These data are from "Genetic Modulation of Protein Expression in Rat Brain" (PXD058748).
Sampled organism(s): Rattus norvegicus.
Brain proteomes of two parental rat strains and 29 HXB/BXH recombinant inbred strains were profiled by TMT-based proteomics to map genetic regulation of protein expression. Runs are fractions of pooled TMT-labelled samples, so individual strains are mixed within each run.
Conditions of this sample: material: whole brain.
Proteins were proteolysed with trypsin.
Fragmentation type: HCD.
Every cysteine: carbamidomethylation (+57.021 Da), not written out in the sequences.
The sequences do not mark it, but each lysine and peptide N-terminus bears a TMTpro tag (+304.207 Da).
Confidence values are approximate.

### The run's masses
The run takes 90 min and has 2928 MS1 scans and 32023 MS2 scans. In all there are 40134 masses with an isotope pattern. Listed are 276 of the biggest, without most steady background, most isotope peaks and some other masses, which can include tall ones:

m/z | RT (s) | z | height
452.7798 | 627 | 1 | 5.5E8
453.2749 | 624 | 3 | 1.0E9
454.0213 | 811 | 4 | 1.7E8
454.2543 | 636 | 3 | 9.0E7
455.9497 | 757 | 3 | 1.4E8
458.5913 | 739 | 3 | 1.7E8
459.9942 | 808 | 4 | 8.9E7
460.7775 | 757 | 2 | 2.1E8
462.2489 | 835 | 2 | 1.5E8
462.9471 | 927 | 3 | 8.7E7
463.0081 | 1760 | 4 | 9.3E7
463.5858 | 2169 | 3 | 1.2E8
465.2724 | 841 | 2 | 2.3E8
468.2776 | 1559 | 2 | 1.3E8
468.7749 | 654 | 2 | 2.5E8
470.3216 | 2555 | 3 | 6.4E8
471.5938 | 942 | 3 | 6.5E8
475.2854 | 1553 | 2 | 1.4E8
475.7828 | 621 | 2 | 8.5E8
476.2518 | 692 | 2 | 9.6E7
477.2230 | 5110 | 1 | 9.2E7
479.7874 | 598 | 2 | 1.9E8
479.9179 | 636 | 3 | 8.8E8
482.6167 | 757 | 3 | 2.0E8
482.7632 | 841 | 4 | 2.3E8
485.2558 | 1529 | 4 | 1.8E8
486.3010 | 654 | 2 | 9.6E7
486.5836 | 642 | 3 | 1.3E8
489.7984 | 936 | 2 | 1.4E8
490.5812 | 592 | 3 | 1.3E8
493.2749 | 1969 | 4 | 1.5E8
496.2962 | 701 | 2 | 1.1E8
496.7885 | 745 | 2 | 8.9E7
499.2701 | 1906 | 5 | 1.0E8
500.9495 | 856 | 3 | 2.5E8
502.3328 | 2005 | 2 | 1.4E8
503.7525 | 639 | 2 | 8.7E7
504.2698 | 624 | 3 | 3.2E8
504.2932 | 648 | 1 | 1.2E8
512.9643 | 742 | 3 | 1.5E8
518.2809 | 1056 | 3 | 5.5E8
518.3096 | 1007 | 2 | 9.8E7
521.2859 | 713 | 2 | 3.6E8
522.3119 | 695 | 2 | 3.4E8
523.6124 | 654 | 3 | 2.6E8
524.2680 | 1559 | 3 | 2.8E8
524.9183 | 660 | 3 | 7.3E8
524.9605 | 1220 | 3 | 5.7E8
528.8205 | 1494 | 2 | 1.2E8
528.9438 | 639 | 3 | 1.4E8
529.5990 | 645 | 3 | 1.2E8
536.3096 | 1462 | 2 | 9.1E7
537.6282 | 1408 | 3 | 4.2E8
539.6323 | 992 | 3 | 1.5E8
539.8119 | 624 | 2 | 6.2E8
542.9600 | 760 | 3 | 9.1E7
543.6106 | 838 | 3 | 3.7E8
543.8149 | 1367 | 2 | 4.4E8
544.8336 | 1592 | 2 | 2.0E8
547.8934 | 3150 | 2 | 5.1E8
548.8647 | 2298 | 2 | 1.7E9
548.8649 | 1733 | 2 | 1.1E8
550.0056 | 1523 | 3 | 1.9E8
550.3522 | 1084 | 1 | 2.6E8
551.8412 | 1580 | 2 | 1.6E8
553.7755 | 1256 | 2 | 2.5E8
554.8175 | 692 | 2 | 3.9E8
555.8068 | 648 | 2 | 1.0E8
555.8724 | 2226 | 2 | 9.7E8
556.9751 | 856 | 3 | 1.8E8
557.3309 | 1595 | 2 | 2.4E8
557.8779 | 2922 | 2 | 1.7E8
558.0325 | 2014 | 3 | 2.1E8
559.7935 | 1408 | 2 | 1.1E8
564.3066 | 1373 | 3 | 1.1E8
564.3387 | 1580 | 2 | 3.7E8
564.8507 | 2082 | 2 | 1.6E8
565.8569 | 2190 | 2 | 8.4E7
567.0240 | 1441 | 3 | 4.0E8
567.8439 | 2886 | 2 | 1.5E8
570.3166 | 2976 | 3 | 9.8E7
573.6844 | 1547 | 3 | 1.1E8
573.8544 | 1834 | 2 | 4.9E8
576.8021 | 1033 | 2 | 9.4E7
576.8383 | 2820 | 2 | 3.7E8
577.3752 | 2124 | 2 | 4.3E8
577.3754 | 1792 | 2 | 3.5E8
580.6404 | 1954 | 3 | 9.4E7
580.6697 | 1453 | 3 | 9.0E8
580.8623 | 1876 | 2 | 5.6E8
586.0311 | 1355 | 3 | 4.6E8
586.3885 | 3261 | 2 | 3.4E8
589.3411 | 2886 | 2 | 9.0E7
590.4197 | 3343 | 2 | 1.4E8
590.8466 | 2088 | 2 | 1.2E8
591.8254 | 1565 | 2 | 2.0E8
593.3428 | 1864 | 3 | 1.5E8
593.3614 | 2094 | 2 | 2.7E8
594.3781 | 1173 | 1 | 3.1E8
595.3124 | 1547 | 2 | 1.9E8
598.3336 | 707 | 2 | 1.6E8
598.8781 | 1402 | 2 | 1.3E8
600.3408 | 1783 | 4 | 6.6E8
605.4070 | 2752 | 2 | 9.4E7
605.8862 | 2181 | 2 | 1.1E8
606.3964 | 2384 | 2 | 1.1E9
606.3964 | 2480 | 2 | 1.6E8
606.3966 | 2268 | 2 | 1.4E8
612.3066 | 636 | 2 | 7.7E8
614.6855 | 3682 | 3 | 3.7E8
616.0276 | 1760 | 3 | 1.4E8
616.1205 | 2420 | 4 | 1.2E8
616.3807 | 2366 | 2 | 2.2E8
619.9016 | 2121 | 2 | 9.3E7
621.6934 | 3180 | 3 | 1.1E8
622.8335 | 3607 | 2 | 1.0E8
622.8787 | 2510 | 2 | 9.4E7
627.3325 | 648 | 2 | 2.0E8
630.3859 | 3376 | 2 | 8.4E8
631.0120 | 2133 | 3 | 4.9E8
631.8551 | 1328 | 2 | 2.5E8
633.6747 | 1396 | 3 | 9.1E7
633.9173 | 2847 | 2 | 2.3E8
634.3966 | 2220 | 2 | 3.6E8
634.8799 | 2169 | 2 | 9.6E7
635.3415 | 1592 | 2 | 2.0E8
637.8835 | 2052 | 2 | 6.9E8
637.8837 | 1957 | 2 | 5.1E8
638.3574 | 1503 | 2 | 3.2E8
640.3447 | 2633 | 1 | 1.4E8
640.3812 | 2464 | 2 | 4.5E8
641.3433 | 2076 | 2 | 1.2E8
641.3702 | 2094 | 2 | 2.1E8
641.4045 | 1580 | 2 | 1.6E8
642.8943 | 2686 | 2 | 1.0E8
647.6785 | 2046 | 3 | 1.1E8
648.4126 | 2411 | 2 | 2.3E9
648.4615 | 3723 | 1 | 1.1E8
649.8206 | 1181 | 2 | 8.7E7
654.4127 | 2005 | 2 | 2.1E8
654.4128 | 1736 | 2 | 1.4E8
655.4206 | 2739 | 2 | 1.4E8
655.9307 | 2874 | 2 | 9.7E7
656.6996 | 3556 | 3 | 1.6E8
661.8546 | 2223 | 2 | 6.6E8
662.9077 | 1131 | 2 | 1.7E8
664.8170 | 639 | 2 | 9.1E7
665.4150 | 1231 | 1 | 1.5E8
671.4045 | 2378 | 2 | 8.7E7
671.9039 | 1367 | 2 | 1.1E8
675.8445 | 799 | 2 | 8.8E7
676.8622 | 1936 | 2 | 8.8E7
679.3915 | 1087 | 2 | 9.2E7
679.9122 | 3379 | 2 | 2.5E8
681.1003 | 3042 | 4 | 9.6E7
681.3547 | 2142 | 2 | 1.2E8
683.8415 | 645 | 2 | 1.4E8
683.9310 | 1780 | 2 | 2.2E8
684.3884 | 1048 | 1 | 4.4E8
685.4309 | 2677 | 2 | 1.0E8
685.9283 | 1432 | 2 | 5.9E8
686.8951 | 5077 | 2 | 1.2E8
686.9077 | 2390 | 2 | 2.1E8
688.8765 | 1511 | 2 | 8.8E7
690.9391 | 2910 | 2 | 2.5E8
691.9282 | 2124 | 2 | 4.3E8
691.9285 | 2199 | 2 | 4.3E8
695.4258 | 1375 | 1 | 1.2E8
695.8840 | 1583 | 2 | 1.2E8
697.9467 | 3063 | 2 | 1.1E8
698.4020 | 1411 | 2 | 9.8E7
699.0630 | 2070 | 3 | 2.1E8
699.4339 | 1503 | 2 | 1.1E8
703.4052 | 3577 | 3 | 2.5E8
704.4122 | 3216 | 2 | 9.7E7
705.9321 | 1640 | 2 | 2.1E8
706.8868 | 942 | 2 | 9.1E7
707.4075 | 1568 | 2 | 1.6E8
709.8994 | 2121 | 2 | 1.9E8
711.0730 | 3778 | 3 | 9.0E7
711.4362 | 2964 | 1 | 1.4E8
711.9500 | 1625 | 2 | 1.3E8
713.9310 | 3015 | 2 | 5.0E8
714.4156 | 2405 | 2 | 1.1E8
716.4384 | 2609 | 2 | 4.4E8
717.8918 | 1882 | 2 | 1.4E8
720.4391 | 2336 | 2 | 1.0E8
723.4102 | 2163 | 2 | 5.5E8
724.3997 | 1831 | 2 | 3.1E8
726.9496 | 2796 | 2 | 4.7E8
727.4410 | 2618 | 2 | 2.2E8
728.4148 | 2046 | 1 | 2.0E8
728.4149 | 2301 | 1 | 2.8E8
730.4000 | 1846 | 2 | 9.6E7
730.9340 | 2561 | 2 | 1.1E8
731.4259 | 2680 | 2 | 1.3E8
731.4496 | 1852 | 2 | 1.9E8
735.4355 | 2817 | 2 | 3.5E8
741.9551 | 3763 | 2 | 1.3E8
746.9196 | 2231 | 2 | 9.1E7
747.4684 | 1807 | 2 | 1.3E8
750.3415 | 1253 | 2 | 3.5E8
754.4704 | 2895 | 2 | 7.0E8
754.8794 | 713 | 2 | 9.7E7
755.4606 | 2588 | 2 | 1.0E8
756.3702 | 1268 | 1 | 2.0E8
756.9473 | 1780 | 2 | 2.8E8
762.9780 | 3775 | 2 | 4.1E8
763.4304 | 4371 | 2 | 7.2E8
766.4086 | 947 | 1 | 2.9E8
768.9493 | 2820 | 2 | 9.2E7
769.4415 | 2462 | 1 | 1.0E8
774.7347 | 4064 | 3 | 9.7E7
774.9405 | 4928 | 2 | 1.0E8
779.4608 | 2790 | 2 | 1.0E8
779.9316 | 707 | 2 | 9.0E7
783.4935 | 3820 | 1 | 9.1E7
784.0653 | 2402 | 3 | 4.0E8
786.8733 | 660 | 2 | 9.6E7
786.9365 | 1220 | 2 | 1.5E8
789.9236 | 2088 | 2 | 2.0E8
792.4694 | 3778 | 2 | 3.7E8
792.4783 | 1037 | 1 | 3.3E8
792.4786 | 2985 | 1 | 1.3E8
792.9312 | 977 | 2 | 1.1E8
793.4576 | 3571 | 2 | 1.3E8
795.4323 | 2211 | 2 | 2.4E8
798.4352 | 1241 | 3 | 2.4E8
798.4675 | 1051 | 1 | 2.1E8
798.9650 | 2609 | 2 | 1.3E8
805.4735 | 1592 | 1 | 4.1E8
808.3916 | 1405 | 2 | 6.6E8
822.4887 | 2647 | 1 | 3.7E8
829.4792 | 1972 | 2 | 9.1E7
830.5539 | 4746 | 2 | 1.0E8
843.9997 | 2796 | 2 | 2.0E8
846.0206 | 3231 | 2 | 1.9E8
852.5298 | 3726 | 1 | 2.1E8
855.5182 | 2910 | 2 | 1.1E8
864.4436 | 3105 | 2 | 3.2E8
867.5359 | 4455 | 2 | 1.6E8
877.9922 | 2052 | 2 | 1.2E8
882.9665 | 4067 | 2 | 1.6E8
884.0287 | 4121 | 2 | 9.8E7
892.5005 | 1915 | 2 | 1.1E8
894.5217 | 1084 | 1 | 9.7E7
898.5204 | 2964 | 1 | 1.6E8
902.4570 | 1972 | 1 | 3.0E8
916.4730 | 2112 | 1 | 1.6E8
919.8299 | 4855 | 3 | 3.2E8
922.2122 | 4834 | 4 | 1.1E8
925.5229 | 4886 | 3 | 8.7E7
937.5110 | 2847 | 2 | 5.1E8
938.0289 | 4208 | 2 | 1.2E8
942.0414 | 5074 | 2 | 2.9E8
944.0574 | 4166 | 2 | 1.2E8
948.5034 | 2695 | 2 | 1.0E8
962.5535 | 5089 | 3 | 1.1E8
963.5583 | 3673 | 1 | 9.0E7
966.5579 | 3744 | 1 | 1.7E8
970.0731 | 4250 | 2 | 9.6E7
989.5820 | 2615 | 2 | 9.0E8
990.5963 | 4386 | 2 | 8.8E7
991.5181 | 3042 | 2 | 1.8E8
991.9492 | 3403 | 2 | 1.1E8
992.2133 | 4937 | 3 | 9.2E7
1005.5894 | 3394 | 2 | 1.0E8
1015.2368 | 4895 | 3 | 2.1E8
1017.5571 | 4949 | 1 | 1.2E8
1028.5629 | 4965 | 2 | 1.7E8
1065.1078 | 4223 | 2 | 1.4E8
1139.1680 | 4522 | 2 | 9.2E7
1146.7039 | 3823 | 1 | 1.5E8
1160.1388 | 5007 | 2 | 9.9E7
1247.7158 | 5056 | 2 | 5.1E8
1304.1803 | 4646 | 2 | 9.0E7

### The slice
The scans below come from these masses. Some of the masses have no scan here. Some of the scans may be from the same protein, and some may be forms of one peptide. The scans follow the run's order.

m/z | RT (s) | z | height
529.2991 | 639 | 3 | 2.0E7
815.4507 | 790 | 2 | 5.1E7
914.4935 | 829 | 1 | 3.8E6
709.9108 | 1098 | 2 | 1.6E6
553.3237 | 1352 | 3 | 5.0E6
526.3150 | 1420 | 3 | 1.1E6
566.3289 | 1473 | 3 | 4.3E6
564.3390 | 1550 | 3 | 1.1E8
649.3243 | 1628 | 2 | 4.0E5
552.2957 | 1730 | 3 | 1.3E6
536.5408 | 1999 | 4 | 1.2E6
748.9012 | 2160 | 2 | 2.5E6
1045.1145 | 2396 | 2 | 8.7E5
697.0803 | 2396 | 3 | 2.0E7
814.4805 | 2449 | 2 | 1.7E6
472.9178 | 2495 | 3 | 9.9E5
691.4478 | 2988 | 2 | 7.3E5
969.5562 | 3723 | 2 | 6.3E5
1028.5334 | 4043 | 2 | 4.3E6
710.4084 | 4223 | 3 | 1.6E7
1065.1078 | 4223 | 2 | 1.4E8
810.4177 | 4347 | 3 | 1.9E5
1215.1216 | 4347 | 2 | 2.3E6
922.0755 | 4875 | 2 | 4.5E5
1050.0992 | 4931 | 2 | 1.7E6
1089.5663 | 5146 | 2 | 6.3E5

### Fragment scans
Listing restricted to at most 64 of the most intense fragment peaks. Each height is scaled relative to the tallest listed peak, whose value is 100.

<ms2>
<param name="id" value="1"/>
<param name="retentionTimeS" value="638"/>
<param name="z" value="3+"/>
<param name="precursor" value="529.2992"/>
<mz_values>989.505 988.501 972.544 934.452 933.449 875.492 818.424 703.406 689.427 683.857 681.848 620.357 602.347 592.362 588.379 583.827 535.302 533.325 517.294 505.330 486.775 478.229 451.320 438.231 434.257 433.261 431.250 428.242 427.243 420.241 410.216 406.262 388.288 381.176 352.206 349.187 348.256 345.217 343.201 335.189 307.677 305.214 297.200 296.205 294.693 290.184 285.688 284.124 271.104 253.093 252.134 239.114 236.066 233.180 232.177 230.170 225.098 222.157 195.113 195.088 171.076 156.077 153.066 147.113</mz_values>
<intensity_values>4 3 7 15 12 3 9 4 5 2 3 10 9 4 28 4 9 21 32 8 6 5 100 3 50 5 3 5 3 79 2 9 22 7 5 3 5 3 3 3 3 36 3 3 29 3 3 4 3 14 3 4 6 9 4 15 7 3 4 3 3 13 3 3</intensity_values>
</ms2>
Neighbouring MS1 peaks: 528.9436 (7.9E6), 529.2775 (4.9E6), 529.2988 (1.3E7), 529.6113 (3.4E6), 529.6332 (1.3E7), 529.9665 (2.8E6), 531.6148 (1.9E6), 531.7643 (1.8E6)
Possible identities: {"DPPPGETHK": "secure, 99%"}
Annotation: 195.113 [int(PP)], 239.114 [int(TH)], 252.134 [int(PPG)], 284.124 [int(PGE)], 294.693 [y2 2+], 305.214 [cleaved tag], 345.217 [y3 2+], 349.187 [int(PPPG)], 381.176 [int(PPGE)], 420.241 [b1], 451.320 [y1], 478.229 [int(PPPGE)], 486.775 [y6 2+], 517.294 [b2], 535.302 [y7 2+], 583.827 [y8 2+], 588.379 [y2], 689.427 [y3], 875.492 [y5], 972.544 [y6]

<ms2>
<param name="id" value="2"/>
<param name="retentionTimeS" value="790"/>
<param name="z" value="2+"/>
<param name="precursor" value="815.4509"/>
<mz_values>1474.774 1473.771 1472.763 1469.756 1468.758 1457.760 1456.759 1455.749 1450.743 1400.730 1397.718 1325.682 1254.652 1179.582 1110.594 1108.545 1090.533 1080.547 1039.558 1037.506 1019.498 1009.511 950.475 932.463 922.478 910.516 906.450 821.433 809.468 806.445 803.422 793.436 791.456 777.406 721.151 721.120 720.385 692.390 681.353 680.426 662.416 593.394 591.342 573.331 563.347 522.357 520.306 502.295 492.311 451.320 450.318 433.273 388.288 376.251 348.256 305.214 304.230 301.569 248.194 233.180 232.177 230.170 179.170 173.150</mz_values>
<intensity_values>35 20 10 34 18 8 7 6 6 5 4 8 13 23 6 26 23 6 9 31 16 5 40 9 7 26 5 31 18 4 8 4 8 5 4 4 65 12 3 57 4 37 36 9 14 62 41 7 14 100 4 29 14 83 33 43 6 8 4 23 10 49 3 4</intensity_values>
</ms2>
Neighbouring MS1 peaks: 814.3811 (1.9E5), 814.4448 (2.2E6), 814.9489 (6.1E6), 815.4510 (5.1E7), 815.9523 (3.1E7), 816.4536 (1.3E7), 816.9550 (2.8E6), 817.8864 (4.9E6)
Possible identities: {"AGSAETESAAK": "secure, 99%"}
Annotation: 305.214 [cleaved tag], 348.256 [a1], 376.251 [b1], 433.273 [b2], 451.320 [y1], 492.311 [a3], 502.295 [b3-H2O], 520.306 [b3], 522.357 [y2], 563.347 [a4], 573.331 [b4-H2O], 591.342 [b4], 593.394 [y3], 662.416 [y4-H2O], 680.426 [y4], 692.390 [a5], 720.385 [b5], 791.456 [y5-H2O], 793.436 [a6], 803.422 [b6-H2O], 806.445 [prec-H2O 2+], 809.468 [y5], 821.433 [b6], 910.516 [y6], 922.478 [a7], 932.463 [b7-H2O], 950.475 [b7], 1009.511 [a8], 1019.498 [b8-H2O], 1037.506 [b8], 1039.558 [y7], 1080.547 [a9], 1090.533 [b9-H2O], 1108.545 [b9], 1110.594 [y8], 1179.582 [b10], 1254.652 [y10]

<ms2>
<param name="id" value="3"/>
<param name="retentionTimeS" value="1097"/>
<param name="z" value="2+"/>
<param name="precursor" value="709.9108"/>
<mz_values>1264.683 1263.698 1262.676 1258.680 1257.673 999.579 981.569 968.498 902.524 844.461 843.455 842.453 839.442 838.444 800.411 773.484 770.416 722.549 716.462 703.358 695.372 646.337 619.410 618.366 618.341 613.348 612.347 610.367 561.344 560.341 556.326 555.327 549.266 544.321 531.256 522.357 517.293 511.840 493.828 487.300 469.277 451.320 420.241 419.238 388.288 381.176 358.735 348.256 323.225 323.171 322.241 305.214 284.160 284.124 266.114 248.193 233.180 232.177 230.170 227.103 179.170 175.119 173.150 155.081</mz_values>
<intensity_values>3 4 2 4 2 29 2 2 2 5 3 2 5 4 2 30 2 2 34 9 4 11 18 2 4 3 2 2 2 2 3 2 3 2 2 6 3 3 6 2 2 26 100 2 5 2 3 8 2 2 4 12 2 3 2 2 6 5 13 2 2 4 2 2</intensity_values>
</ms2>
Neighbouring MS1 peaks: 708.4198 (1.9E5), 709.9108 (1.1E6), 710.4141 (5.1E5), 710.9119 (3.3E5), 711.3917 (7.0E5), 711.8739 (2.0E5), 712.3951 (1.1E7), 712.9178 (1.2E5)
Possible identities: {"DPEGPPAK": "secure, 99%"}
Annotation: 155.081 [int(GP)], 227.103 [int(PE)], 266.114 [int(PEG-H2O)], 284.124 [int(PEG)], 305.214 [cleaved tag], 323.171 [int(GPPA)], 358.735 [y4 2+], 381.176 [int(PEGP)], 420.241 [b1], 451.320 [y1], 517.293 [b2], 522.357 [y2], 549.266 [int(PEGPPA)], 618.341 [a3], 619.410 [y3], 646.337 [b3], 703.358 [b4], 716.462 [y4], 773.484 [y5], 800.411 [b5], 902.524 [y6], 968.498 [b7], 981.569 [y7-H2O], 999.579 [y7]

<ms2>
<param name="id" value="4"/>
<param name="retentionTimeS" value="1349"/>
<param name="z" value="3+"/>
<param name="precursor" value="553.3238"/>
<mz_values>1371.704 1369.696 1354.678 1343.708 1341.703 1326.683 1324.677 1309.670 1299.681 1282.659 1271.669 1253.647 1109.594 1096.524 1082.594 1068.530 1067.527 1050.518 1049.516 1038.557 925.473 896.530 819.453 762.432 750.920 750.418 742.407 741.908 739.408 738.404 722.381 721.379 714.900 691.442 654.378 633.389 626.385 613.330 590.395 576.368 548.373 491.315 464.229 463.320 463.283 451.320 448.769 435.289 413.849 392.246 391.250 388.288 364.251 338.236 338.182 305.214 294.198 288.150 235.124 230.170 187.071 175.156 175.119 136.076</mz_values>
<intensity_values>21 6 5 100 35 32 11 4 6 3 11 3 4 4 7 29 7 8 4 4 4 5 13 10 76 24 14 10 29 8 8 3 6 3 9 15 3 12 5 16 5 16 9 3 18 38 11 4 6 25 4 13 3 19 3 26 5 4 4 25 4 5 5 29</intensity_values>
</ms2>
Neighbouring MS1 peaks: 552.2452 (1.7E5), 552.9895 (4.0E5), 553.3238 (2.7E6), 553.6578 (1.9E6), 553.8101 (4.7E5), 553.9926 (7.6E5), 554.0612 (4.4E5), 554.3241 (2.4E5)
Possible identities: {"SAIGEGMTRK": "secure, 99%"}
Annotation: 305.214 [cleaved tag], 364.251 [a1], 392.246 [b1], 435.289 [a2], 448.769 [y5 2+], 451.320 [y1], 463.283 [b2], 548.373 [a3], 576.368 [b3], 590.395 [y2-NH3], 633.389 [b4], 691.442 [y3-NH3], 762.432 [b5], 819.453 [b6], 896.530 [y5], 1082.594 [y7]

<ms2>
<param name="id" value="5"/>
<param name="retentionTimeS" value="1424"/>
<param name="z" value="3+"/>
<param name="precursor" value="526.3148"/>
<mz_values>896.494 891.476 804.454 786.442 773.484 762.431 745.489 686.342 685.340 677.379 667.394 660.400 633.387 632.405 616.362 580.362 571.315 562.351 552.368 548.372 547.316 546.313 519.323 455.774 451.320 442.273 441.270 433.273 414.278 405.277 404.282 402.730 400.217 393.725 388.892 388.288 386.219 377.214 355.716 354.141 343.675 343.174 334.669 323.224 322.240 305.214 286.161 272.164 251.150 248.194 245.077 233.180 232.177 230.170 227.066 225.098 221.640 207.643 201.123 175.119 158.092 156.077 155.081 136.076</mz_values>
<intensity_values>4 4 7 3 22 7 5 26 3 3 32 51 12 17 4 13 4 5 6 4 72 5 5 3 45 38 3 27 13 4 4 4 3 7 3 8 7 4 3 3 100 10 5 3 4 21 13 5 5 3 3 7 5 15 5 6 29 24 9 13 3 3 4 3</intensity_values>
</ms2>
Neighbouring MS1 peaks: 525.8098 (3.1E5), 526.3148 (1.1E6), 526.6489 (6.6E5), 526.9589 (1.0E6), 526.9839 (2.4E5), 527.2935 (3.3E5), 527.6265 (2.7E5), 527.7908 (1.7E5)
Possible identities: {"QNLLHSEK": "secure, 99%"}
Annotation: 305.214 [cleaved tag], 354.141 [int(HSE)], 393.725 [y4-H2O 2+], 402.730 [y4 2+], 405.277 [a1], 433.273 [b1], 451.320 [y1], 455.774 [b5 2+], 519.323 [a2], 547.316 [b2], 562.351 [y2-H2O], 580.362 [y2], 632.405 [a3], 660.400 [b3], 667.394 [y3], 745.489 [a4], 773.484 [b4], 786.442 [y4-H2O], 804.454 [y4]

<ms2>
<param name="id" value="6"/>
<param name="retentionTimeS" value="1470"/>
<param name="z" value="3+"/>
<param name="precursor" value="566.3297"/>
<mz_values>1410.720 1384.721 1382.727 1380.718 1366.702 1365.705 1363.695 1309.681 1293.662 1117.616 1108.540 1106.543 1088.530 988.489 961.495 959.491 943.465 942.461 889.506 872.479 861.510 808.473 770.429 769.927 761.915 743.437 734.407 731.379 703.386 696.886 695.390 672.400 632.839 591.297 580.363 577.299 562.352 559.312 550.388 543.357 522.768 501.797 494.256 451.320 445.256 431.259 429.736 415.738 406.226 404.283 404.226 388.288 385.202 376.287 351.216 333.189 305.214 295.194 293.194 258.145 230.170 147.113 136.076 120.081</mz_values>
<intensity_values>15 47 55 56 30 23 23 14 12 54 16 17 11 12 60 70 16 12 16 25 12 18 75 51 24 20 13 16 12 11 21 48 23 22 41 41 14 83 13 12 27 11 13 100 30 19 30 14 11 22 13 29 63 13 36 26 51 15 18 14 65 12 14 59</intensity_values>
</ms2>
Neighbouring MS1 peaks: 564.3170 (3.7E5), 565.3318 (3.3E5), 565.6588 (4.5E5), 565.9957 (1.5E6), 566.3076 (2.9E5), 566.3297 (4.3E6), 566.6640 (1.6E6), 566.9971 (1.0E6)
Possible identities: {"VREAELDEK": "secure, 99%"}
Annotation: 305.214 [cleaved tag], 376.287 [a1], 404.283 [b1], 445.256 [b5 2+], 451.320 [y1], 501.797 [b6 2+], 543.357 [b2-NH3], 559.312 [b7 2+], 562.352 [y2-H2O], 580.363 [y2], 672.400 [b3-NH3], 695.390 [y3], 743.437 [b4-NH3], 808.473 [y4], 861.510 [a5], 872.479 [b5-NH3], 889.506 [b5], 1117.616 [b7]

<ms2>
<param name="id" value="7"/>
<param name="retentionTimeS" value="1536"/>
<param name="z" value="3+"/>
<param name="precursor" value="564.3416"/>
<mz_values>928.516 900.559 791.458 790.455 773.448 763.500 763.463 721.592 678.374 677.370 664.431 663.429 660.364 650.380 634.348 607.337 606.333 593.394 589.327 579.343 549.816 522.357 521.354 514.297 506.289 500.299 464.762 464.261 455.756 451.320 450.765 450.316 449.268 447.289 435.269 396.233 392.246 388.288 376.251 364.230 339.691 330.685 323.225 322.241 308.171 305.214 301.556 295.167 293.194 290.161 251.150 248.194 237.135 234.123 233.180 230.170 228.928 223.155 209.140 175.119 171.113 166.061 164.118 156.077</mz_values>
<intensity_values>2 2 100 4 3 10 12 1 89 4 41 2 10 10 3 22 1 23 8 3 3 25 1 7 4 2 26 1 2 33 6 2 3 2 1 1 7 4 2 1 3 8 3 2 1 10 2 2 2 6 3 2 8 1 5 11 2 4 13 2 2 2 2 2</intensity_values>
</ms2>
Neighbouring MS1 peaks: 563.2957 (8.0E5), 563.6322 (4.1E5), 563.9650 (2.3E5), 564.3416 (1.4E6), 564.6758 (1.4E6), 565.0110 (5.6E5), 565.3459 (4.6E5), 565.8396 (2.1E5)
Possible identities: {"SGGTALHVAAAK": "secure, 99%"}
Annotation: 171.113 [int(VA)], 209.140 [int(HV-CO)], 223.155 [int(LH-CO)], 237.135 [int(HV)], 251.150 [int(LH)], 305.214 [cleaved tag], 308.171 [int(HVA)], 392.246 [b1], 449.268 [b2], 451.320 [y1], 455.756 [b7-H2O 2+], 464.762 [b7 2+], 506.289 [b3], 514.297 [b8 2+], 522.357 [y2], 549.816 [b9 2+], 579.343 [a4], 589.327 [b4-H2O], 593.394 [y3], 607.337 [b4], 650.380 [a5], 660.364 [b5-H2O], 664.431 [y4], 678.374 [b5], 763.463 [a6], 763.500 [y5], 773.448 [b6-H2O], 791.458 [b6], 900.559 [y6], 928.516 [b7]

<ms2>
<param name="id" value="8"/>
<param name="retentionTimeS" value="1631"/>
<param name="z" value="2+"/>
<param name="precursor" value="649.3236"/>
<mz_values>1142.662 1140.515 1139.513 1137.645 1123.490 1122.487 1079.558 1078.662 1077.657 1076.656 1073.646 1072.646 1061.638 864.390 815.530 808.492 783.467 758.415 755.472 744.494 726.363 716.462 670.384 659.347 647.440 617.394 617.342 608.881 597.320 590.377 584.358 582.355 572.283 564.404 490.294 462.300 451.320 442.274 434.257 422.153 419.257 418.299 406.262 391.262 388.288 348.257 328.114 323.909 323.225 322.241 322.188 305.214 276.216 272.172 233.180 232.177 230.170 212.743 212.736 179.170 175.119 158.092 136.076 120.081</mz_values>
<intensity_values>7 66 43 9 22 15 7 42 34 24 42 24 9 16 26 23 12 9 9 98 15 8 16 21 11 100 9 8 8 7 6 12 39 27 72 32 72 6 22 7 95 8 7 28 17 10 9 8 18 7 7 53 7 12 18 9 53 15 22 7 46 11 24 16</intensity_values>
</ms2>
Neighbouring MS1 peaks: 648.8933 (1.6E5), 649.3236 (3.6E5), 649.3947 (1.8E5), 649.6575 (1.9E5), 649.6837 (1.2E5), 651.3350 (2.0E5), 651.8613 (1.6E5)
Possible identities: {"EYEYSFR": "probable, 90%"}
Annotation: 120.081 [imm. F], 136.076 [imm. Y], 158.092 [y1-NH3], 175.119 [y1], 305.214 [cleaved tag], 322.188 [y2], 406.262 [a1], 434.257 [b1], 572.283 [y4], 597.320 [b2], 726.363 [b3], 864.390 [y6]

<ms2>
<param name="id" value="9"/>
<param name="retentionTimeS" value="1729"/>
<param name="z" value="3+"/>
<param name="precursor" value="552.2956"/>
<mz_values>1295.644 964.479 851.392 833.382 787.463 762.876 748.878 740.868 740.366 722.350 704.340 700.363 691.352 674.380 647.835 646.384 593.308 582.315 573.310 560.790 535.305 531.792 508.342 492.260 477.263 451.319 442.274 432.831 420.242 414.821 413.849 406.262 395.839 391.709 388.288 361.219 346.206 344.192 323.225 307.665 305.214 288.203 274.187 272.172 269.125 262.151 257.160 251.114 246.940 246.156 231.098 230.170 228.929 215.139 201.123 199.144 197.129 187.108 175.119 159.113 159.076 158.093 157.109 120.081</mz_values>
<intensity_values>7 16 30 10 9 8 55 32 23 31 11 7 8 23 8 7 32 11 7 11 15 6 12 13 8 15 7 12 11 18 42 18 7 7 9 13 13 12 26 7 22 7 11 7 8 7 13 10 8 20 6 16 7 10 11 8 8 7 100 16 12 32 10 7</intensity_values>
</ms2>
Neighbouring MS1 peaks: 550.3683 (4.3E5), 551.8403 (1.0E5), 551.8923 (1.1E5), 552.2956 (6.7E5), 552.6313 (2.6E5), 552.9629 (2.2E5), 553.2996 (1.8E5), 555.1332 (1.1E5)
Possible identities: {"TERIEETMSVR": "secure, 99%"}
Annotation: 157.109 [y1-H2O], 158.093 [y1-NH3], 159.113 [int(SV-CO)], 175.119 [y1], 187.108 [int(SV)], 231.098 [int(ET)], 257.160 [y2-NH3], 274.187 [y2], 305.214 [cleaved tag], 344.192 [y3-NH3], 346.206 [b3 2+], 361.219 [y3], 406.262 [b1], 492.260 [y4], 531.792 [b6 2+], 535.305 [b2], 560.790 [y9 2+], 573.310 [b7-H2O 2+], 582.315 [b7 2+], 593.308 [y5], 647.835 [b8 2+], 674.380 [b3-NH3], 691.352 [b9 2+], 704.340 [y6-H2O], 722.350 [y6], 787.463 [b4-NH3], 833.382 [y7-H2O], 851.392 [y7], 964.479 [y8]

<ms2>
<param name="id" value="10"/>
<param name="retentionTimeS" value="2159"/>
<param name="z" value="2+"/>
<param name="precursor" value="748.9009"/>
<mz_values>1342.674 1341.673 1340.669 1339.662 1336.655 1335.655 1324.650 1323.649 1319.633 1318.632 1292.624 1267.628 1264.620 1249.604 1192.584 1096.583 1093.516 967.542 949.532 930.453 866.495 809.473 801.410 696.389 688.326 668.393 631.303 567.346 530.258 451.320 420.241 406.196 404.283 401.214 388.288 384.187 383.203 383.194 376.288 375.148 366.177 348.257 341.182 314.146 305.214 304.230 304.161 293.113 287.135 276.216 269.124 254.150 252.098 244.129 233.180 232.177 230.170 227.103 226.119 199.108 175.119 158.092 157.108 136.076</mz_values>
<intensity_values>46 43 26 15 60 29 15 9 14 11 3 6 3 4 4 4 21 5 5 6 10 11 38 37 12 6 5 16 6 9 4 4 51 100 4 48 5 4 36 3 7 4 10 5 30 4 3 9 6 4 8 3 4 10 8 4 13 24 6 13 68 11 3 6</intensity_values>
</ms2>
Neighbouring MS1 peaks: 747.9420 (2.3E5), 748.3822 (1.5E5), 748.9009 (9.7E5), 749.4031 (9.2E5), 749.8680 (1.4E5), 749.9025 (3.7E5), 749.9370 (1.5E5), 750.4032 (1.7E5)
Possible identities: {"VYELGTEPER": "secure, 99%"}
Annotation: 136.076 [imm. Y], 157.108 [y1-H2O], 158.092 [y1-NH3], 175.119 [y1], 199.108 [int(EP-CO)], 227.103 [int(EP)], 287.135 [y2-NH3], 293.113 [int(YE)], 304.161 [y2], 305.214 [cleaved tag], 376.288 [a1], 383.203 [y3-H2O], 384.187 [y3-NH3], 401.214 [y3], 404.283 [b1], 406.196 [int(YEL)], 530.258 [y4], 567.346 [b2], 631.303 [y5], 668.393 [a3], 688.326 [y6], 696.389 [b3], 801.410 [y7], 809.473 [b4], 866.495 [b5], 930.453 [y8], 949.532 [b6-H2O], 967.542 [b6], 1093.516 [y9], 1096.583 [b7]

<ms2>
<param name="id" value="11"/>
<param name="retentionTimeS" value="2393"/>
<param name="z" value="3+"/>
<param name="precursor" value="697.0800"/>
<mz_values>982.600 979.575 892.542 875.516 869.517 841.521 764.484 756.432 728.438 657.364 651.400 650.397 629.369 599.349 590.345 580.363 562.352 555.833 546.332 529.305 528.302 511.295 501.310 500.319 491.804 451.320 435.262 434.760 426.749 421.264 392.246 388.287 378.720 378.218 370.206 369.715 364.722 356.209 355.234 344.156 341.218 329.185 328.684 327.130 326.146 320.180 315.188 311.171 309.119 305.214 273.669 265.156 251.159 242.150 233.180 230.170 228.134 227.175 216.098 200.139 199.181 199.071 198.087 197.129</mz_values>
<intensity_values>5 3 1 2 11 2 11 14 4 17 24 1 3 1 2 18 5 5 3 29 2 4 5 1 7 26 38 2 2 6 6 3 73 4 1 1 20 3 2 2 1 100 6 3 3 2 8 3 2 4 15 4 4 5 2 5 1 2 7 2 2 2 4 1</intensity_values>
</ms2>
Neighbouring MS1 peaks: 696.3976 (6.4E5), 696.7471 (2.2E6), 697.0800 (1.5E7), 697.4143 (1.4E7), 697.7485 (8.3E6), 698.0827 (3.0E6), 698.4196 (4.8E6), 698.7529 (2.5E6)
Possible identities: {"SHQVLLQSQLAEK": "secure, 99%"}
Annotation: 198.087 [int(QS-H2O)], 199.181 [int(LL-CO)], 200.139 [int(QV-CO)], 216.098 [int(QS)], 227.175 [int(LL)], 228.134 [int(QV)], 242.150 [int(LQ)], 265.156 [b2 2+], 305.214 [cleaved tag], 320.180 [b3-H2O 2+], 326.146 [int(QSQ-H2O)], 329.185 [b3 2+], 341.218 [int(QVL)], 344.156 [int(QSQ)], 355.234 [int(LLQ)], 369.715 [b4-H2O 2+], 370.206 [b4-NH3 2+], 378.720 [b4 2+], 392.246 [b1], 426.749 [b5-NH3 2+], 435.262 [b5 2+], 451.320 [y1], 491.804 [b6 2+], 501.310 [a2], 511.295 [b2-H2O], 529.305 [b2], 555.833 [b7 2+], 562.352 [y2-H2O], 580.363 [y2], 590.345 [b8-H2O 2+], 599.349 [b8 2+], 629.369 [a3], 651.400 [y3], 657.364 [b3], 728.438 [a4], 756.432 [b4], 764.484 [y4], 841.521 [a5], 869.517 [b5], 875.516 [y5-NH3], 892.542 [y5], 979.575 [y6], 982.600 [b6]

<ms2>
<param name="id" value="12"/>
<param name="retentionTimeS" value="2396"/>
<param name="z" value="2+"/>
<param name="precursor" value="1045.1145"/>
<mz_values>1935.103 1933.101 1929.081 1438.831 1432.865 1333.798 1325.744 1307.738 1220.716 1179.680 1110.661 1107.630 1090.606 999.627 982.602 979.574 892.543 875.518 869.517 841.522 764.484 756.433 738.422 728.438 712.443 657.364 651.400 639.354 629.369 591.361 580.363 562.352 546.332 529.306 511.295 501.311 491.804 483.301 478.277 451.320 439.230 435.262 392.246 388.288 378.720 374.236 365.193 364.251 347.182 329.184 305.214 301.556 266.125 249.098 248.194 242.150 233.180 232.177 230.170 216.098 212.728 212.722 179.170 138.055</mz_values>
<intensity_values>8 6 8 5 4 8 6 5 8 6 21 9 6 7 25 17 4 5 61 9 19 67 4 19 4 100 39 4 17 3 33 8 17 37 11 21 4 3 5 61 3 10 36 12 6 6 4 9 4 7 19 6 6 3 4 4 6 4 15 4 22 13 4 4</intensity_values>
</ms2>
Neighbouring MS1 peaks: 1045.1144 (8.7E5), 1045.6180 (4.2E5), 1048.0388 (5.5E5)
Same neutral mass as scan 11, in a different charge state and at about the same time. The peaks in common include that scan's b6, b6 2+, y1, y2, y3, y4, y5 and y6.
Possible identities: {"SHQVLLQSQLAEK": "secure, 99%"}
Annotation: 216.098 [int(QS)], 242.150 [int(LQ)], 266.125 [int(HQ)], 305.214 [cleaved tag], 329.184 [int(LQS)], 364.251 [a1], 365.193 [int(HQV)], 392.246 [b1], 451.320 [y1], 478.277 [int(HQVL)], 491.804 [b6 2+], 501.311 [a2], 511.295 [b2-H2O], 529.306 [b2], 562.352 [y2-H2O], 580.363 [y2], 629.369 [a3], 639.354 [b3-H2O], 651.400 [y3], 657.364 [b3], 728.438 [a4], 738.422 [b4-H2O], 756.433 [b4], 764.484 [y4], 841.522 [a5], 869.517 [b5], 875.518 [y5-NH3], 892.543 [y5], 979.574 [y6], 982.602 [b6], 1090.606 [y7-NH3], 1107.630 [y7], 1110.661 [b7], 1179.680 [b8-H2O], 1220.716 [y8], 1307.738 [b9-H2O], 1325.744 [b9], 1333.798 [y9], 1432.865 [y10], 1438.831 [b10]

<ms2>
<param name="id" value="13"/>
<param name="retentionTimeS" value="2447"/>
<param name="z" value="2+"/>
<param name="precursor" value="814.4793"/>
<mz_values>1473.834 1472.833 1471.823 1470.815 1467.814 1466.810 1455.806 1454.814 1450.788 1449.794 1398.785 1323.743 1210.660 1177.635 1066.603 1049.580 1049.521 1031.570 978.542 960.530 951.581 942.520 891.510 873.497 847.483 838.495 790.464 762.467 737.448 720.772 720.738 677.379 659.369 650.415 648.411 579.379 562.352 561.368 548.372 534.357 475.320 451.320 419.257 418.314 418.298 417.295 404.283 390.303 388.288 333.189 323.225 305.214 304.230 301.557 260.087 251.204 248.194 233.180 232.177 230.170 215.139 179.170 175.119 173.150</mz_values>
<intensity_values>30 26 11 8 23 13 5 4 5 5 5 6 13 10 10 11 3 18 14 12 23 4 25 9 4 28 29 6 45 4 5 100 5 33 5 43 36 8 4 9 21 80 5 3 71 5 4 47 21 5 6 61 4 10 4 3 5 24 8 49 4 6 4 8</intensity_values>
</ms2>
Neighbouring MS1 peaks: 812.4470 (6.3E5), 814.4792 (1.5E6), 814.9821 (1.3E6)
Possible identities: {"LGSDLTSAQK": "secure, 99%"}
Annotation: 215.139 [int(LT)], 260.087 [int(GSD)], 305.214 [cleaved tag], 390.303 [a1], 418.298 [b1], 451.320 [y1], 475.320 [b2], 534.357 [a3], 561.368 [y2-H2O], 562.352 [b3], 579.379 [y2], 650.415 [y3], 659.369 [b4-H2O], 677.379 [b4], 737.448 [y4], 762.467 [a5], 790.464 [b5], 838.495 [y5], 873.497 [b6-H2O], 891.510 [b6], 951.581 [y6], 960.530 [b7-H2O], 978.542 [b7], 1031.570 [b8-H2O], 1049.580 [b8], 1066.603 [y7], 1177.635 [b9], 1210.660 [y9]

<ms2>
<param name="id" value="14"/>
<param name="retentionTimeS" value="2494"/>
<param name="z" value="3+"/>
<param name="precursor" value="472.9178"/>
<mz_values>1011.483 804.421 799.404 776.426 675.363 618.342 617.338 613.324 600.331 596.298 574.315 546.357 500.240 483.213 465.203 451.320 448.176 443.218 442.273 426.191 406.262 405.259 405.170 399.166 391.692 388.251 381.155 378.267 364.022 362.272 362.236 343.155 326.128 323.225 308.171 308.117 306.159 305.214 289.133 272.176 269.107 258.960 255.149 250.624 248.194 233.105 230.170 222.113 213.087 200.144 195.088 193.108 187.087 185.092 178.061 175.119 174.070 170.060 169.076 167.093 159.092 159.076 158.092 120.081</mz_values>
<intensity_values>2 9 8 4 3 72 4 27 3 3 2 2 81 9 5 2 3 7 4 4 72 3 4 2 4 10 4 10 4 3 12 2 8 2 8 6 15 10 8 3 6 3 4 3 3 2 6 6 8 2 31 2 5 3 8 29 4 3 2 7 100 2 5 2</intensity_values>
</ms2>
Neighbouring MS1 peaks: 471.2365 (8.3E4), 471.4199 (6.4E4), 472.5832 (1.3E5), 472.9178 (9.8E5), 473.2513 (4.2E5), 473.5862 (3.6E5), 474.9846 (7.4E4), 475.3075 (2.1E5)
Possible identities: {"TPDWLGHMR": "secure, 99%"}
Annotation: 158.092 [y1-NH3], 159.092 [imm. W], 167.093 [int(GH-CO)], 175.119 [y1], 185.092 [int(PD-CO)], 195.088 [int(GH)], 213.087 [int(PD)], 222.113 [y3 2+], 250.624 [y4 2+], 269.107 [int(HM)], 289.133 [y2-NH3], 305.214 [cleaved tag], 306.159 [y2], 308.171 [int(LGH)], 326.128 [int(GHM)], 378.267 [a1], 391.692 [y6-NH3 2+], 399.166 [int(PDW)], 406.262 [b1], 426.191 [y3-NH3], 443.218 [y3], 483.213 [y4-NH3], 500.240 [y4], 596.298 [y5-NH3], 600.331 [b3-H2O], 613.324 [y5], 618.342 [b3], 776.426 [a4], 799.404 [y6], 804.421 [b4], 1011.483 [y8]

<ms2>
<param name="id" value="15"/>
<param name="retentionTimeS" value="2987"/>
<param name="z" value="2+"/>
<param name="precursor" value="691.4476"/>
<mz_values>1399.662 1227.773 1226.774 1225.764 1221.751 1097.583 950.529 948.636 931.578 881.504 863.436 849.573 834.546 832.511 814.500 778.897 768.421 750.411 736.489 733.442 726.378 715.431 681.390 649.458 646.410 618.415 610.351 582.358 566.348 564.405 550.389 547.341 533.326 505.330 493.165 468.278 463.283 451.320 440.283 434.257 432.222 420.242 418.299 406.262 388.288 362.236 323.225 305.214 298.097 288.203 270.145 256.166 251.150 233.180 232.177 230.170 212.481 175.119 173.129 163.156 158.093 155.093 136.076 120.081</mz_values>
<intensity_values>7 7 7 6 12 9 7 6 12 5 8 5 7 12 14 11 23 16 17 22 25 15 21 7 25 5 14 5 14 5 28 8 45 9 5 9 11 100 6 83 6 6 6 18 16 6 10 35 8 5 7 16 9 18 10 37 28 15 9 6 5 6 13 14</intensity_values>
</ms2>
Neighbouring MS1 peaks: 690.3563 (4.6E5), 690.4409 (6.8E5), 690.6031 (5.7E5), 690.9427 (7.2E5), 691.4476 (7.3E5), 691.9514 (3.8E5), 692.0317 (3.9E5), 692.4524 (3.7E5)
Possible identities: {"EVISVVK": "secure, 99%"}
Annotation: 305.214 [cleaved tag], 406.262 [a1], 434.257 [b1], 451.320 [y1], 505.330 [a2], 533.326 [b2], 550.389 [y2], 618.415 [a3], 646.410 [b3], 649.458 [y3], 715.431 [b4-H2O], 733.442 [b4], 736.489 [y4], 814.500 [b5-H2O], 832.511 [b5], 849.573 [y5], 931.578 [b6], 948.636 [y6]

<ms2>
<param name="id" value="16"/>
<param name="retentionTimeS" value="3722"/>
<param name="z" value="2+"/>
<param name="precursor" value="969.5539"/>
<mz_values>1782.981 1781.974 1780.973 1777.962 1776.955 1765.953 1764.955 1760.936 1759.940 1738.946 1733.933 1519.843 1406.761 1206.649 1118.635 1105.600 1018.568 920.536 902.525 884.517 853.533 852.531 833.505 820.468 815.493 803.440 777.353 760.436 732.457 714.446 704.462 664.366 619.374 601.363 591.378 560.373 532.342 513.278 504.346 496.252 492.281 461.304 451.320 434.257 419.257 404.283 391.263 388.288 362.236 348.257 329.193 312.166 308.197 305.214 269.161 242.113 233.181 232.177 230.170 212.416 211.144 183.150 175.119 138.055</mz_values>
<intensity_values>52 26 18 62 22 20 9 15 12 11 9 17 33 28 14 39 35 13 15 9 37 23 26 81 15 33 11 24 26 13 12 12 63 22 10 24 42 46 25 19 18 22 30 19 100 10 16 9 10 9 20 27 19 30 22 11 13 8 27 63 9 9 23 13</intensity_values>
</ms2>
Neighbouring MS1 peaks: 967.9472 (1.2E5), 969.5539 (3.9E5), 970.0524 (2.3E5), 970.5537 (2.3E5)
Possible identities: {"NLSLTSPTPPLPSPGR": "secure, 99%"}
Annotation: 175.119 [y1], 183.150 [int(PL-CO)], 211.144 [int(PL)], 242.113 [int(SPG)], 305.214 [cleaved tag], 308.197 [int(PPL)], 312.166 [y3-NH3], 329.193 [y3], 391.263 [a1], 419.257 [b1], 492.281 [int(PPLPS)], 496.252 [y5-NH3], 504.346 [a2], 513.278 [y5], 532.342 [b2], 591.378 [a3], 601.363 [b3-H2O], 619.374 [b3], 704.462 [a4], 714.446 [b4-H2O], 732.457 [b4], 803.440 [y8-NH3], 815.493 [b5-H2O], 820.468 [y8], 833.505 [b5], 902.525 [b6-H2O], 920.536 [b6], 1018.568 [y10], 1105.600 [y11], 1118.635 [b8], 1206.649 [y12], 1406.761 [y14], 1519.843 [y15]

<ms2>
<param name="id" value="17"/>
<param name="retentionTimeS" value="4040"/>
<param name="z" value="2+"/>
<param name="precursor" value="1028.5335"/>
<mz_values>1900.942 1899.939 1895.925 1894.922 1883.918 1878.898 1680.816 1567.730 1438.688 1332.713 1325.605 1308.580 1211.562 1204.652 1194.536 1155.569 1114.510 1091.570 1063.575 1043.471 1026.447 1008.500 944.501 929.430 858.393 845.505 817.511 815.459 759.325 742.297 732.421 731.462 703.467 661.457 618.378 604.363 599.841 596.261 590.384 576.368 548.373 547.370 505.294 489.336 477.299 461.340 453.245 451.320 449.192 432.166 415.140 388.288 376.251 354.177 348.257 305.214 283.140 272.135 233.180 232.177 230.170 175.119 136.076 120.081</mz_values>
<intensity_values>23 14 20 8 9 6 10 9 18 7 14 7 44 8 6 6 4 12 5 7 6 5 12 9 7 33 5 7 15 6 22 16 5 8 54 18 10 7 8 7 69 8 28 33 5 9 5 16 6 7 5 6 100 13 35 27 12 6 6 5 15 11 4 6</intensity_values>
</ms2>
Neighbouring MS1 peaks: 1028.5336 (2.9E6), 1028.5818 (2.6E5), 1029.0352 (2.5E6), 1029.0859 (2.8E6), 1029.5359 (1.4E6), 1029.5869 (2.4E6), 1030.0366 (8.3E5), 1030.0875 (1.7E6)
Possible identities: {"AIELNPANAVYFCNR": "secure, 99%"}
Annotation: 120.081 [imm. F], 136.076 [imm. Y], 175.119 [y1], 272.135 [y2-NH3], 283.140 [int(NPA)], 305.214 [cleaved tag], 348.257 [a1], 354.177 [int(PANA)], 376.251 [b1], 432.166 [y3-NH3], 449.192 [y3], 453.245 [int(PANAV)], 461.340 [a2], 489.336 [b2], 590.384 [a3], 596.261 [y4], 618.378 [b3], 703.467 [a4], 731.462 [b4], 742.297 [y5-NH3], 759.325 [y5], 817.511 [a5], 845.505 [b5], 858.393 [y6], 929.430 [y7], 1026.447 [y8-NH3], 1043.471 [y8], 1114.510 [y9], 1194.536 [y10-NH3], 1211.562 [y10], 1308.580 [y11-NH3], 1325.605 [y11], 1438.688 [y12], 1567.730 [y13], 1680.816 [y14]
Another precursor seems to contribute: AEVQM[Oxidation]EFIQLPK [z=2] - 451.320 [y1], 505.294 [b2], 548.373 [y2], 604.363 [b3], 661.457 [y3], 732.421 [b4], 1008.500 [b6], 1155.569 [b7]

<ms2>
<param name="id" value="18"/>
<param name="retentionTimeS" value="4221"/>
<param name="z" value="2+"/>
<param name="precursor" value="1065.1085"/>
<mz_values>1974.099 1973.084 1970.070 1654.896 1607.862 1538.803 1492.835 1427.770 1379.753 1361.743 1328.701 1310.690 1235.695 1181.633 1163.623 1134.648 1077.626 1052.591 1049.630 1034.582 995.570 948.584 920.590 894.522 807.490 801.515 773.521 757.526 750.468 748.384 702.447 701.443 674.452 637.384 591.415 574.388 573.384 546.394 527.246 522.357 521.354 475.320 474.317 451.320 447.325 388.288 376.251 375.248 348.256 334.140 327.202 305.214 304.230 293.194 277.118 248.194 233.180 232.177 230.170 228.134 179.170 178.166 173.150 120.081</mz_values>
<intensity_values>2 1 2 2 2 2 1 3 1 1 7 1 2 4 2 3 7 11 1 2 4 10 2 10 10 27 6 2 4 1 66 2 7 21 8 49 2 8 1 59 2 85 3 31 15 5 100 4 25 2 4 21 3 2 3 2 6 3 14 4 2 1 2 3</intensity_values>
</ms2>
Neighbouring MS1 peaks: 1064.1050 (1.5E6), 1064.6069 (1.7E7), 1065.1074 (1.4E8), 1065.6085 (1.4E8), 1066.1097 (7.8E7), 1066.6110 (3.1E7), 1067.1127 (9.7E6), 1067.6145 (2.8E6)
Possible identities: {"AVVQVFEGTSGIDAK": "secure, 99%"}
Annotation: 120.081 [imm. F], 228.134 [int(VQ)], 277.118 [int(FE)], 305.214 [cleaved tag], 327.202 [int(VVQ)], 334.140 [int(FEG)], 348.256 [a1], 376.251 [b1], 447.325 [a2], 451.320 [y1], 475.320 [b2], 522.357 [y2], 546.394 [a3], 574.388 [b3], 637.384 [y3], 674.452 [a4], 702.447 [b4], 750.468 [y4], 773.521 [a5], 801.515 [b5], 807.490 [y5], 894.522 [y6], 920.590 [a6], 948.584 [b6], 995.570 [y7], 1034.582 [y8-H2O], 1049.630 [a7], 1052.591 [y8], 1077.626 [b7], 1134.648 [b8], 1163.623 [y9-H2O], 1181.633 [y9], 1235.695 [b9], 1310.690 [y10-H2O], 1328.701 [y10], 1361.743 [b11-H2O], 1379.753 [b11], 1427.770 [y11], 1492.835 [b12], 1538.803 [y12-NH3], 1607.862 [b13], 1654.896 [y13]

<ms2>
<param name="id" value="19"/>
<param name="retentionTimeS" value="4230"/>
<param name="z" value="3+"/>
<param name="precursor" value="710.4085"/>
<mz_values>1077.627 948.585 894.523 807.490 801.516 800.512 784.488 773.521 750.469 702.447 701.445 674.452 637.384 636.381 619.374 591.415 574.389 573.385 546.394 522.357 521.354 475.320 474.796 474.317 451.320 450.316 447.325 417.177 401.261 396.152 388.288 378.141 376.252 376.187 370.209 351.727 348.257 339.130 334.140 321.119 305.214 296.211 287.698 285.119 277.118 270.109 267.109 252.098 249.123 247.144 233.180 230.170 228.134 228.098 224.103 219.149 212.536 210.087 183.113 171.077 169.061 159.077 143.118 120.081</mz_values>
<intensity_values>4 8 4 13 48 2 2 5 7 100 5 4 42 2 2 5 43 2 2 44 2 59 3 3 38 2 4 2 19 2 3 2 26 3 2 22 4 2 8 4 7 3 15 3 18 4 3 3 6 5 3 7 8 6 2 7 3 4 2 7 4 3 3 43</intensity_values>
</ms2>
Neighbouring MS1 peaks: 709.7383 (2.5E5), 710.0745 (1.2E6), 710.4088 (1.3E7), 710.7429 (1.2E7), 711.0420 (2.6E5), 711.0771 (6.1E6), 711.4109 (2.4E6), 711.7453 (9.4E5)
Same neutral mass as scan 18, at another charge and at about the same time. The peaks in common include scan 18's b6, b7, y1, y2, y3, y4, y5 and y6.
Possible identities: {"AVVQVFEGTSGIDAK": "secure, 99%"}
Annotation: 120.081 [imm. F], 159.077 [int(GT)], 219.149 [int(VF-CO)], 228.134 [int(VQ)], 247.144 [int(VF)], 249.123 [int(FE-CO)], 277.118 [int(FE)], 305.214 [cleaved tag], 334.140 [int(FEG)], 348.257 [a1], 376.187 [int(VFE)], 376.252 [b1], 447.325 [a2], 451.320 [y1], 475.320 [b2], 522.357 [y2], 546.394 [a3], 574.389 [b3], 619.374 [y3-H2O], 637.384 [y3], 674.452 [a4], 702.447 [b4], 750.469 [y4], 773.521 [a5], 784.488 [b5-NH3], 801.516 [b5], 807.490 [y5], 894.523 [y6], 948.585 [b6], 1077.627 [b7]

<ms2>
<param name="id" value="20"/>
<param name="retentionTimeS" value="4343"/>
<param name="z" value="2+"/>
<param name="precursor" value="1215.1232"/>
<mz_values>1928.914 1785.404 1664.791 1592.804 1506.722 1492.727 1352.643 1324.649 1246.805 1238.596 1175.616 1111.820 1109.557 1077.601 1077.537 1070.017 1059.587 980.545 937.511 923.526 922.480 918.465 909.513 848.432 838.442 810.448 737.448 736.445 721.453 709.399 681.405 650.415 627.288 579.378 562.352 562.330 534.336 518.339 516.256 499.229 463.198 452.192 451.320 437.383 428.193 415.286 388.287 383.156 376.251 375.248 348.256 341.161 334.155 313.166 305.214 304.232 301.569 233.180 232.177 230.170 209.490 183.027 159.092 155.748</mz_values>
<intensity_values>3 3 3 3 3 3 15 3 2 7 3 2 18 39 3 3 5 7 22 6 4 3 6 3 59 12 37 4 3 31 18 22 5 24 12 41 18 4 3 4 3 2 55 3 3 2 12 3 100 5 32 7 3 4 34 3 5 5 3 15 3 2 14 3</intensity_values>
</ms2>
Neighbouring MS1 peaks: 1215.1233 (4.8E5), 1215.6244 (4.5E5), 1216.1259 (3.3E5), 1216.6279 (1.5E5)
Possible identities: {"AWFEVGDENPGWSAQK": "secure, 99%"}
Annotation: 159.092 [imm. W], 305.214 [cleaved tag], 334.155 [int(WF)], 341.161 [int(PGW)], 348.256 [a1], 376.251 [b1], 428.193 [int(PGWS)], 451.320 [y1], 463.198 [int(WFE)], 499.229 [int(PGWSA)], 534.336 [a2], 562.330 [b2], 562.352 [y2-NH3], 579.378 [y2], 627.288 [int(PGWSAQ)], 650.415 [y3], 681.405 [a3], 709.399 [b3], 737.448 [y4], 810.448 [a4], 838.442 [b4], 909.513 [a5], 923.526 [y5], 937.511 [b5], 980.545 [y6], 1059.587 [y7-H2O], 1077.601 [y7], 1109.557 [b7], 1238.596 [b8], 1324.649 [a9], 1352.643 [b9], 1492.727 [y11], 1506.722 [b11]

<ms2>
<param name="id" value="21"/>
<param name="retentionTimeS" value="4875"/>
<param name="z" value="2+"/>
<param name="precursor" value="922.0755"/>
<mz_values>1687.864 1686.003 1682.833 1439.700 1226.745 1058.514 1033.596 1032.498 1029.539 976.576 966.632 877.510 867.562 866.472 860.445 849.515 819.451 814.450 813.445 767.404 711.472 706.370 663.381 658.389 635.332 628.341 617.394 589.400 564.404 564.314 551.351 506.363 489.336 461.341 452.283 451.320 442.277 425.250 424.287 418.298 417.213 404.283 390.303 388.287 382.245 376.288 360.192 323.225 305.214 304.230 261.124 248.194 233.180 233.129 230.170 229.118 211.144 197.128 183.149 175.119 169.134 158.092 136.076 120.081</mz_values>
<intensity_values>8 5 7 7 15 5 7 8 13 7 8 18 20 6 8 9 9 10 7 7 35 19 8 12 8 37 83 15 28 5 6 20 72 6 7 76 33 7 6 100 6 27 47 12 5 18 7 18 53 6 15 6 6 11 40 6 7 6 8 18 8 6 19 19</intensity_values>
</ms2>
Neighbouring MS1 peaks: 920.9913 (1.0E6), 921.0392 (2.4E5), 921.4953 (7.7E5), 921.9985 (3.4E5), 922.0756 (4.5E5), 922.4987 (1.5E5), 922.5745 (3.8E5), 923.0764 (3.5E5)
Possible identities: {"LAQPYVGVFLK": "probable, 90%"}
Annotation: 120.081 [imm. F], 136.076 [imm. Y], 233.129 [int(PY-CO)], 261.124 [int(PY)], 305.214 [cleaved tag], 360.192 [int(PYV)], 390.303 [a1], 417.213 [int(PYVG)], 418.298 [b1], 451.320 [y1], 461.341 [a2], 489.336 [b2], 564.404 [y2], 589.400 [a3], 617.394 [b3], 711.472 [y3], 849.515 [a5], 867.562 [y5], 877.510 [b5], 966.632 [y6], 976.576 [b6], 1033.596 [b7], 1226.745 [y8]

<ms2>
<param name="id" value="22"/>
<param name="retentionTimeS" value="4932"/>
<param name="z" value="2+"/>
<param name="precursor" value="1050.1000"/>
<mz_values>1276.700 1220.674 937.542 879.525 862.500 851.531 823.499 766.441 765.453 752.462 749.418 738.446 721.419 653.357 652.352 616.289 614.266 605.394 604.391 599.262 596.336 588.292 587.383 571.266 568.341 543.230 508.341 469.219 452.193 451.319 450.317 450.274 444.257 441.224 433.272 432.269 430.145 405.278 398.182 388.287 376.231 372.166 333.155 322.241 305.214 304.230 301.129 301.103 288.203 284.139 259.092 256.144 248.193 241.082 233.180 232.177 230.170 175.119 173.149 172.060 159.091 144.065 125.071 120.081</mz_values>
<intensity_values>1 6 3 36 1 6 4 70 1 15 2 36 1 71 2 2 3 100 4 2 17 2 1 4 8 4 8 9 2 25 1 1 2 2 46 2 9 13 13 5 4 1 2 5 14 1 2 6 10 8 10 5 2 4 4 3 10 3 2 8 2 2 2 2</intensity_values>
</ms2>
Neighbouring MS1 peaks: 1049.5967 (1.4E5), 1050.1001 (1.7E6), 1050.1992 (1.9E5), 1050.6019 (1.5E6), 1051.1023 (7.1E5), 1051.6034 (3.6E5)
Possible identities: {"QYGIIPWNAFPGK": "secure, 99%"}
Annotation: 120.081 [imm. F], 159.091 [imm. W], 256.144 [int(PW-CO)], 284.139 [int(PW)], 301.129 [int(WN)], 305.214 [cleaved tag], 333.155 [int(NAF)], 372.166 [int(WNA)], 398.182 [int(PWN)], 405.278 [a1], 433.272 [b1], 451.319 [y1], 469.219 [int(PWNA)], 508.341 [y2], 568.341 [a2], 587.383 [y3-H2O], 596.336 [b2], 605.394 [y3], 616.289 [int(PWNAF)], 653.357 [b3], 738.446 [a4], 749.418 [b4-NH3], 752.462 [y4], 766.441 [b4], 823.499 [y5], 851.531 [a5], 862.500 [b5-NH3], 879.525 [b5], 937.542 [y6], 1220.674 [y8], 1276.700 [b8]

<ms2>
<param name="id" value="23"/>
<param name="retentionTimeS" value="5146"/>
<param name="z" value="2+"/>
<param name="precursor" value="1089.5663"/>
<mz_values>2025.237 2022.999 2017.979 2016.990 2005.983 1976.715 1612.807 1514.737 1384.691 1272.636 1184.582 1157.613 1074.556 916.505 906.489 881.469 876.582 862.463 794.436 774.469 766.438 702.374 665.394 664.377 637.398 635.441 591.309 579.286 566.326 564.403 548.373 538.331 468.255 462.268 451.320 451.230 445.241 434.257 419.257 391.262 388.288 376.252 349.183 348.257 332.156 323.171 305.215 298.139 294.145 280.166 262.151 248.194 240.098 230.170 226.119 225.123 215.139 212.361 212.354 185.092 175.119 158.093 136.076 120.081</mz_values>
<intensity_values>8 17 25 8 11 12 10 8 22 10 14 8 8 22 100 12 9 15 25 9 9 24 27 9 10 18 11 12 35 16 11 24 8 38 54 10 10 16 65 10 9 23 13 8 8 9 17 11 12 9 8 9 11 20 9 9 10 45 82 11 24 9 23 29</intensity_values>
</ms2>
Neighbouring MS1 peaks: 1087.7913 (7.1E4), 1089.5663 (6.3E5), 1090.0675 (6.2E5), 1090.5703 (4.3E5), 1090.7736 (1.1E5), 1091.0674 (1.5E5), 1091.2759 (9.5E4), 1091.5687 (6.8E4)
Possible identities: {"NFVESLYDTTLELSSR": "secure, 99%"}
Annotation: 120.081 [imm. F], 136.076 [imm. Y], 158.093 [y1-NH3], 175.119 [y1], 215.139 [int(TL)], 262.151 [y2], 305.215 [cleaved tag], 332.156 [y3-NH3], 349.183 [y3], 391.262 [a1], 419.257 [b1], 445.241 [y4-NH3], 462.268 [y4], 538.331 [a2], 566.326 [b2], 591.309 [y5], 637.398 [a3], 665.394 [b3], 766.438 [a4], 794.436 [b4], 881.469 [b5], 906.489 [y8], 1157.613 [b7], 1184.582 [y10], 1272.636 [b8], 1384.691 [y12], 1612.807 [y14]

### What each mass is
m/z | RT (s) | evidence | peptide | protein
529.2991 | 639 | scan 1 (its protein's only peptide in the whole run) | DPPPGETHK | Rras (rests on one peptide)
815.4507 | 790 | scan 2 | AGSAETESAAK | Gap43
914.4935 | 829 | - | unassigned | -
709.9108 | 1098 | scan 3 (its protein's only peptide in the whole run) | DPEGPPAK | Fbxo31 (rests on one peptide)
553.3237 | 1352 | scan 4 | SAIGEGMTRK | Atp6v1b2
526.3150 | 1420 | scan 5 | QNLLHSEK | Ppp1r12a
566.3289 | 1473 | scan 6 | VREAELDEK | Ank2
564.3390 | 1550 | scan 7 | SGGTALHVAAAK | Ppp1r12a
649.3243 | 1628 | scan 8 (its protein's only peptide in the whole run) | EYEYSFR | Mvb12b (rests on one peptide)
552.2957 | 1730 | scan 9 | TERIEETMSVR | Ank2
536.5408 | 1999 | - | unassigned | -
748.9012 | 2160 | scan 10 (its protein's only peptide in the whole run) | VYELGTEPER | Arid1b (rests on one peptide)
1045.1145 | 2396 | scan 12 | SHQVLLQSQLAEK | Uso1
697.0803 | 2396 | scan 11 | SHQVLLQSQLAEK | Uso1
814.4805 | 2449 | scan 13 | LGSDLTSAQK | Golga3
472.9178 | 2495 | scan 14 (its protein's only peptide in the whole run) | TPDWLGHMR | Pacs1 (rests on one peptide)
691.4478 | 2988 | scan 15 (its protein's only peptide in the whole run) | EVISVVK | Brf1 (rests on one peptide)
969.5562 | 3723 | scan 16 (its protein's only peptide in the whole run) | NLSLTSPTPPLPSPGR | Wipf1 (rests on one peptide)
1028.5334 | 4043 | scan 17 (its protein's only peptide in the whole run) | AIELNPANAVYFCNR | Sgta (rests on one peptide)
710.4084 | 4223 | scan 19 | AVVQVFEGTSGIDAK | Atp6v1b2
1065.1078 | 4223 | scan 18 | AVVQVFEGTSGIDAK | Atp6v1b2
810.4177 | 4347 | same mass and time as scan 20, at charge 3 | AWFEVGDENPGWSAQK | Uso1
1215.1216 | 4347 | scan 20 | AWFEVGDENPGWSAQK | Uso1
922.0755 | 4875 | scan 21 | LAQPYVGVFLK | Lonp1
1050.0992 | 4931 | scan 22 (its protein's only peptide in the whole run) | QYGIIPWNAFPGK | Gpm6b (rests on one peptide)
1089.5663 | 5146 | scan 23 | NFVESLYDTTLELSSR | Fry

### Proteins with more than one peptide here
- Scans 4, 18 and 19: 2 peptides of V-type proton ATPase subunit B, brain isoform (Atp6v1b2, P62815). These scans cover residues 94-108 and 404-413 of its 511 residues.
- Scans 5 and 7: 2 peptides of Protein phosphatase 1 regulatory subunit 12A (Ppp1r12a, Q10728). These scans cover residues 198-209 and 287-294 of its 1032 residues.
- Scans 6 and 9: 2 peptides of Ankyrin 2 (Ank2, A0A0G2KAS9). These scans cover residues 11-19 and 1989-1999 of its 4013 residues.
- Scans 11, 12 and 20: 2 peptides of General vesicular transport factor p115 (Uso1, P41542). These scans cover residues 261-276 and 744-756 of its 959 residues.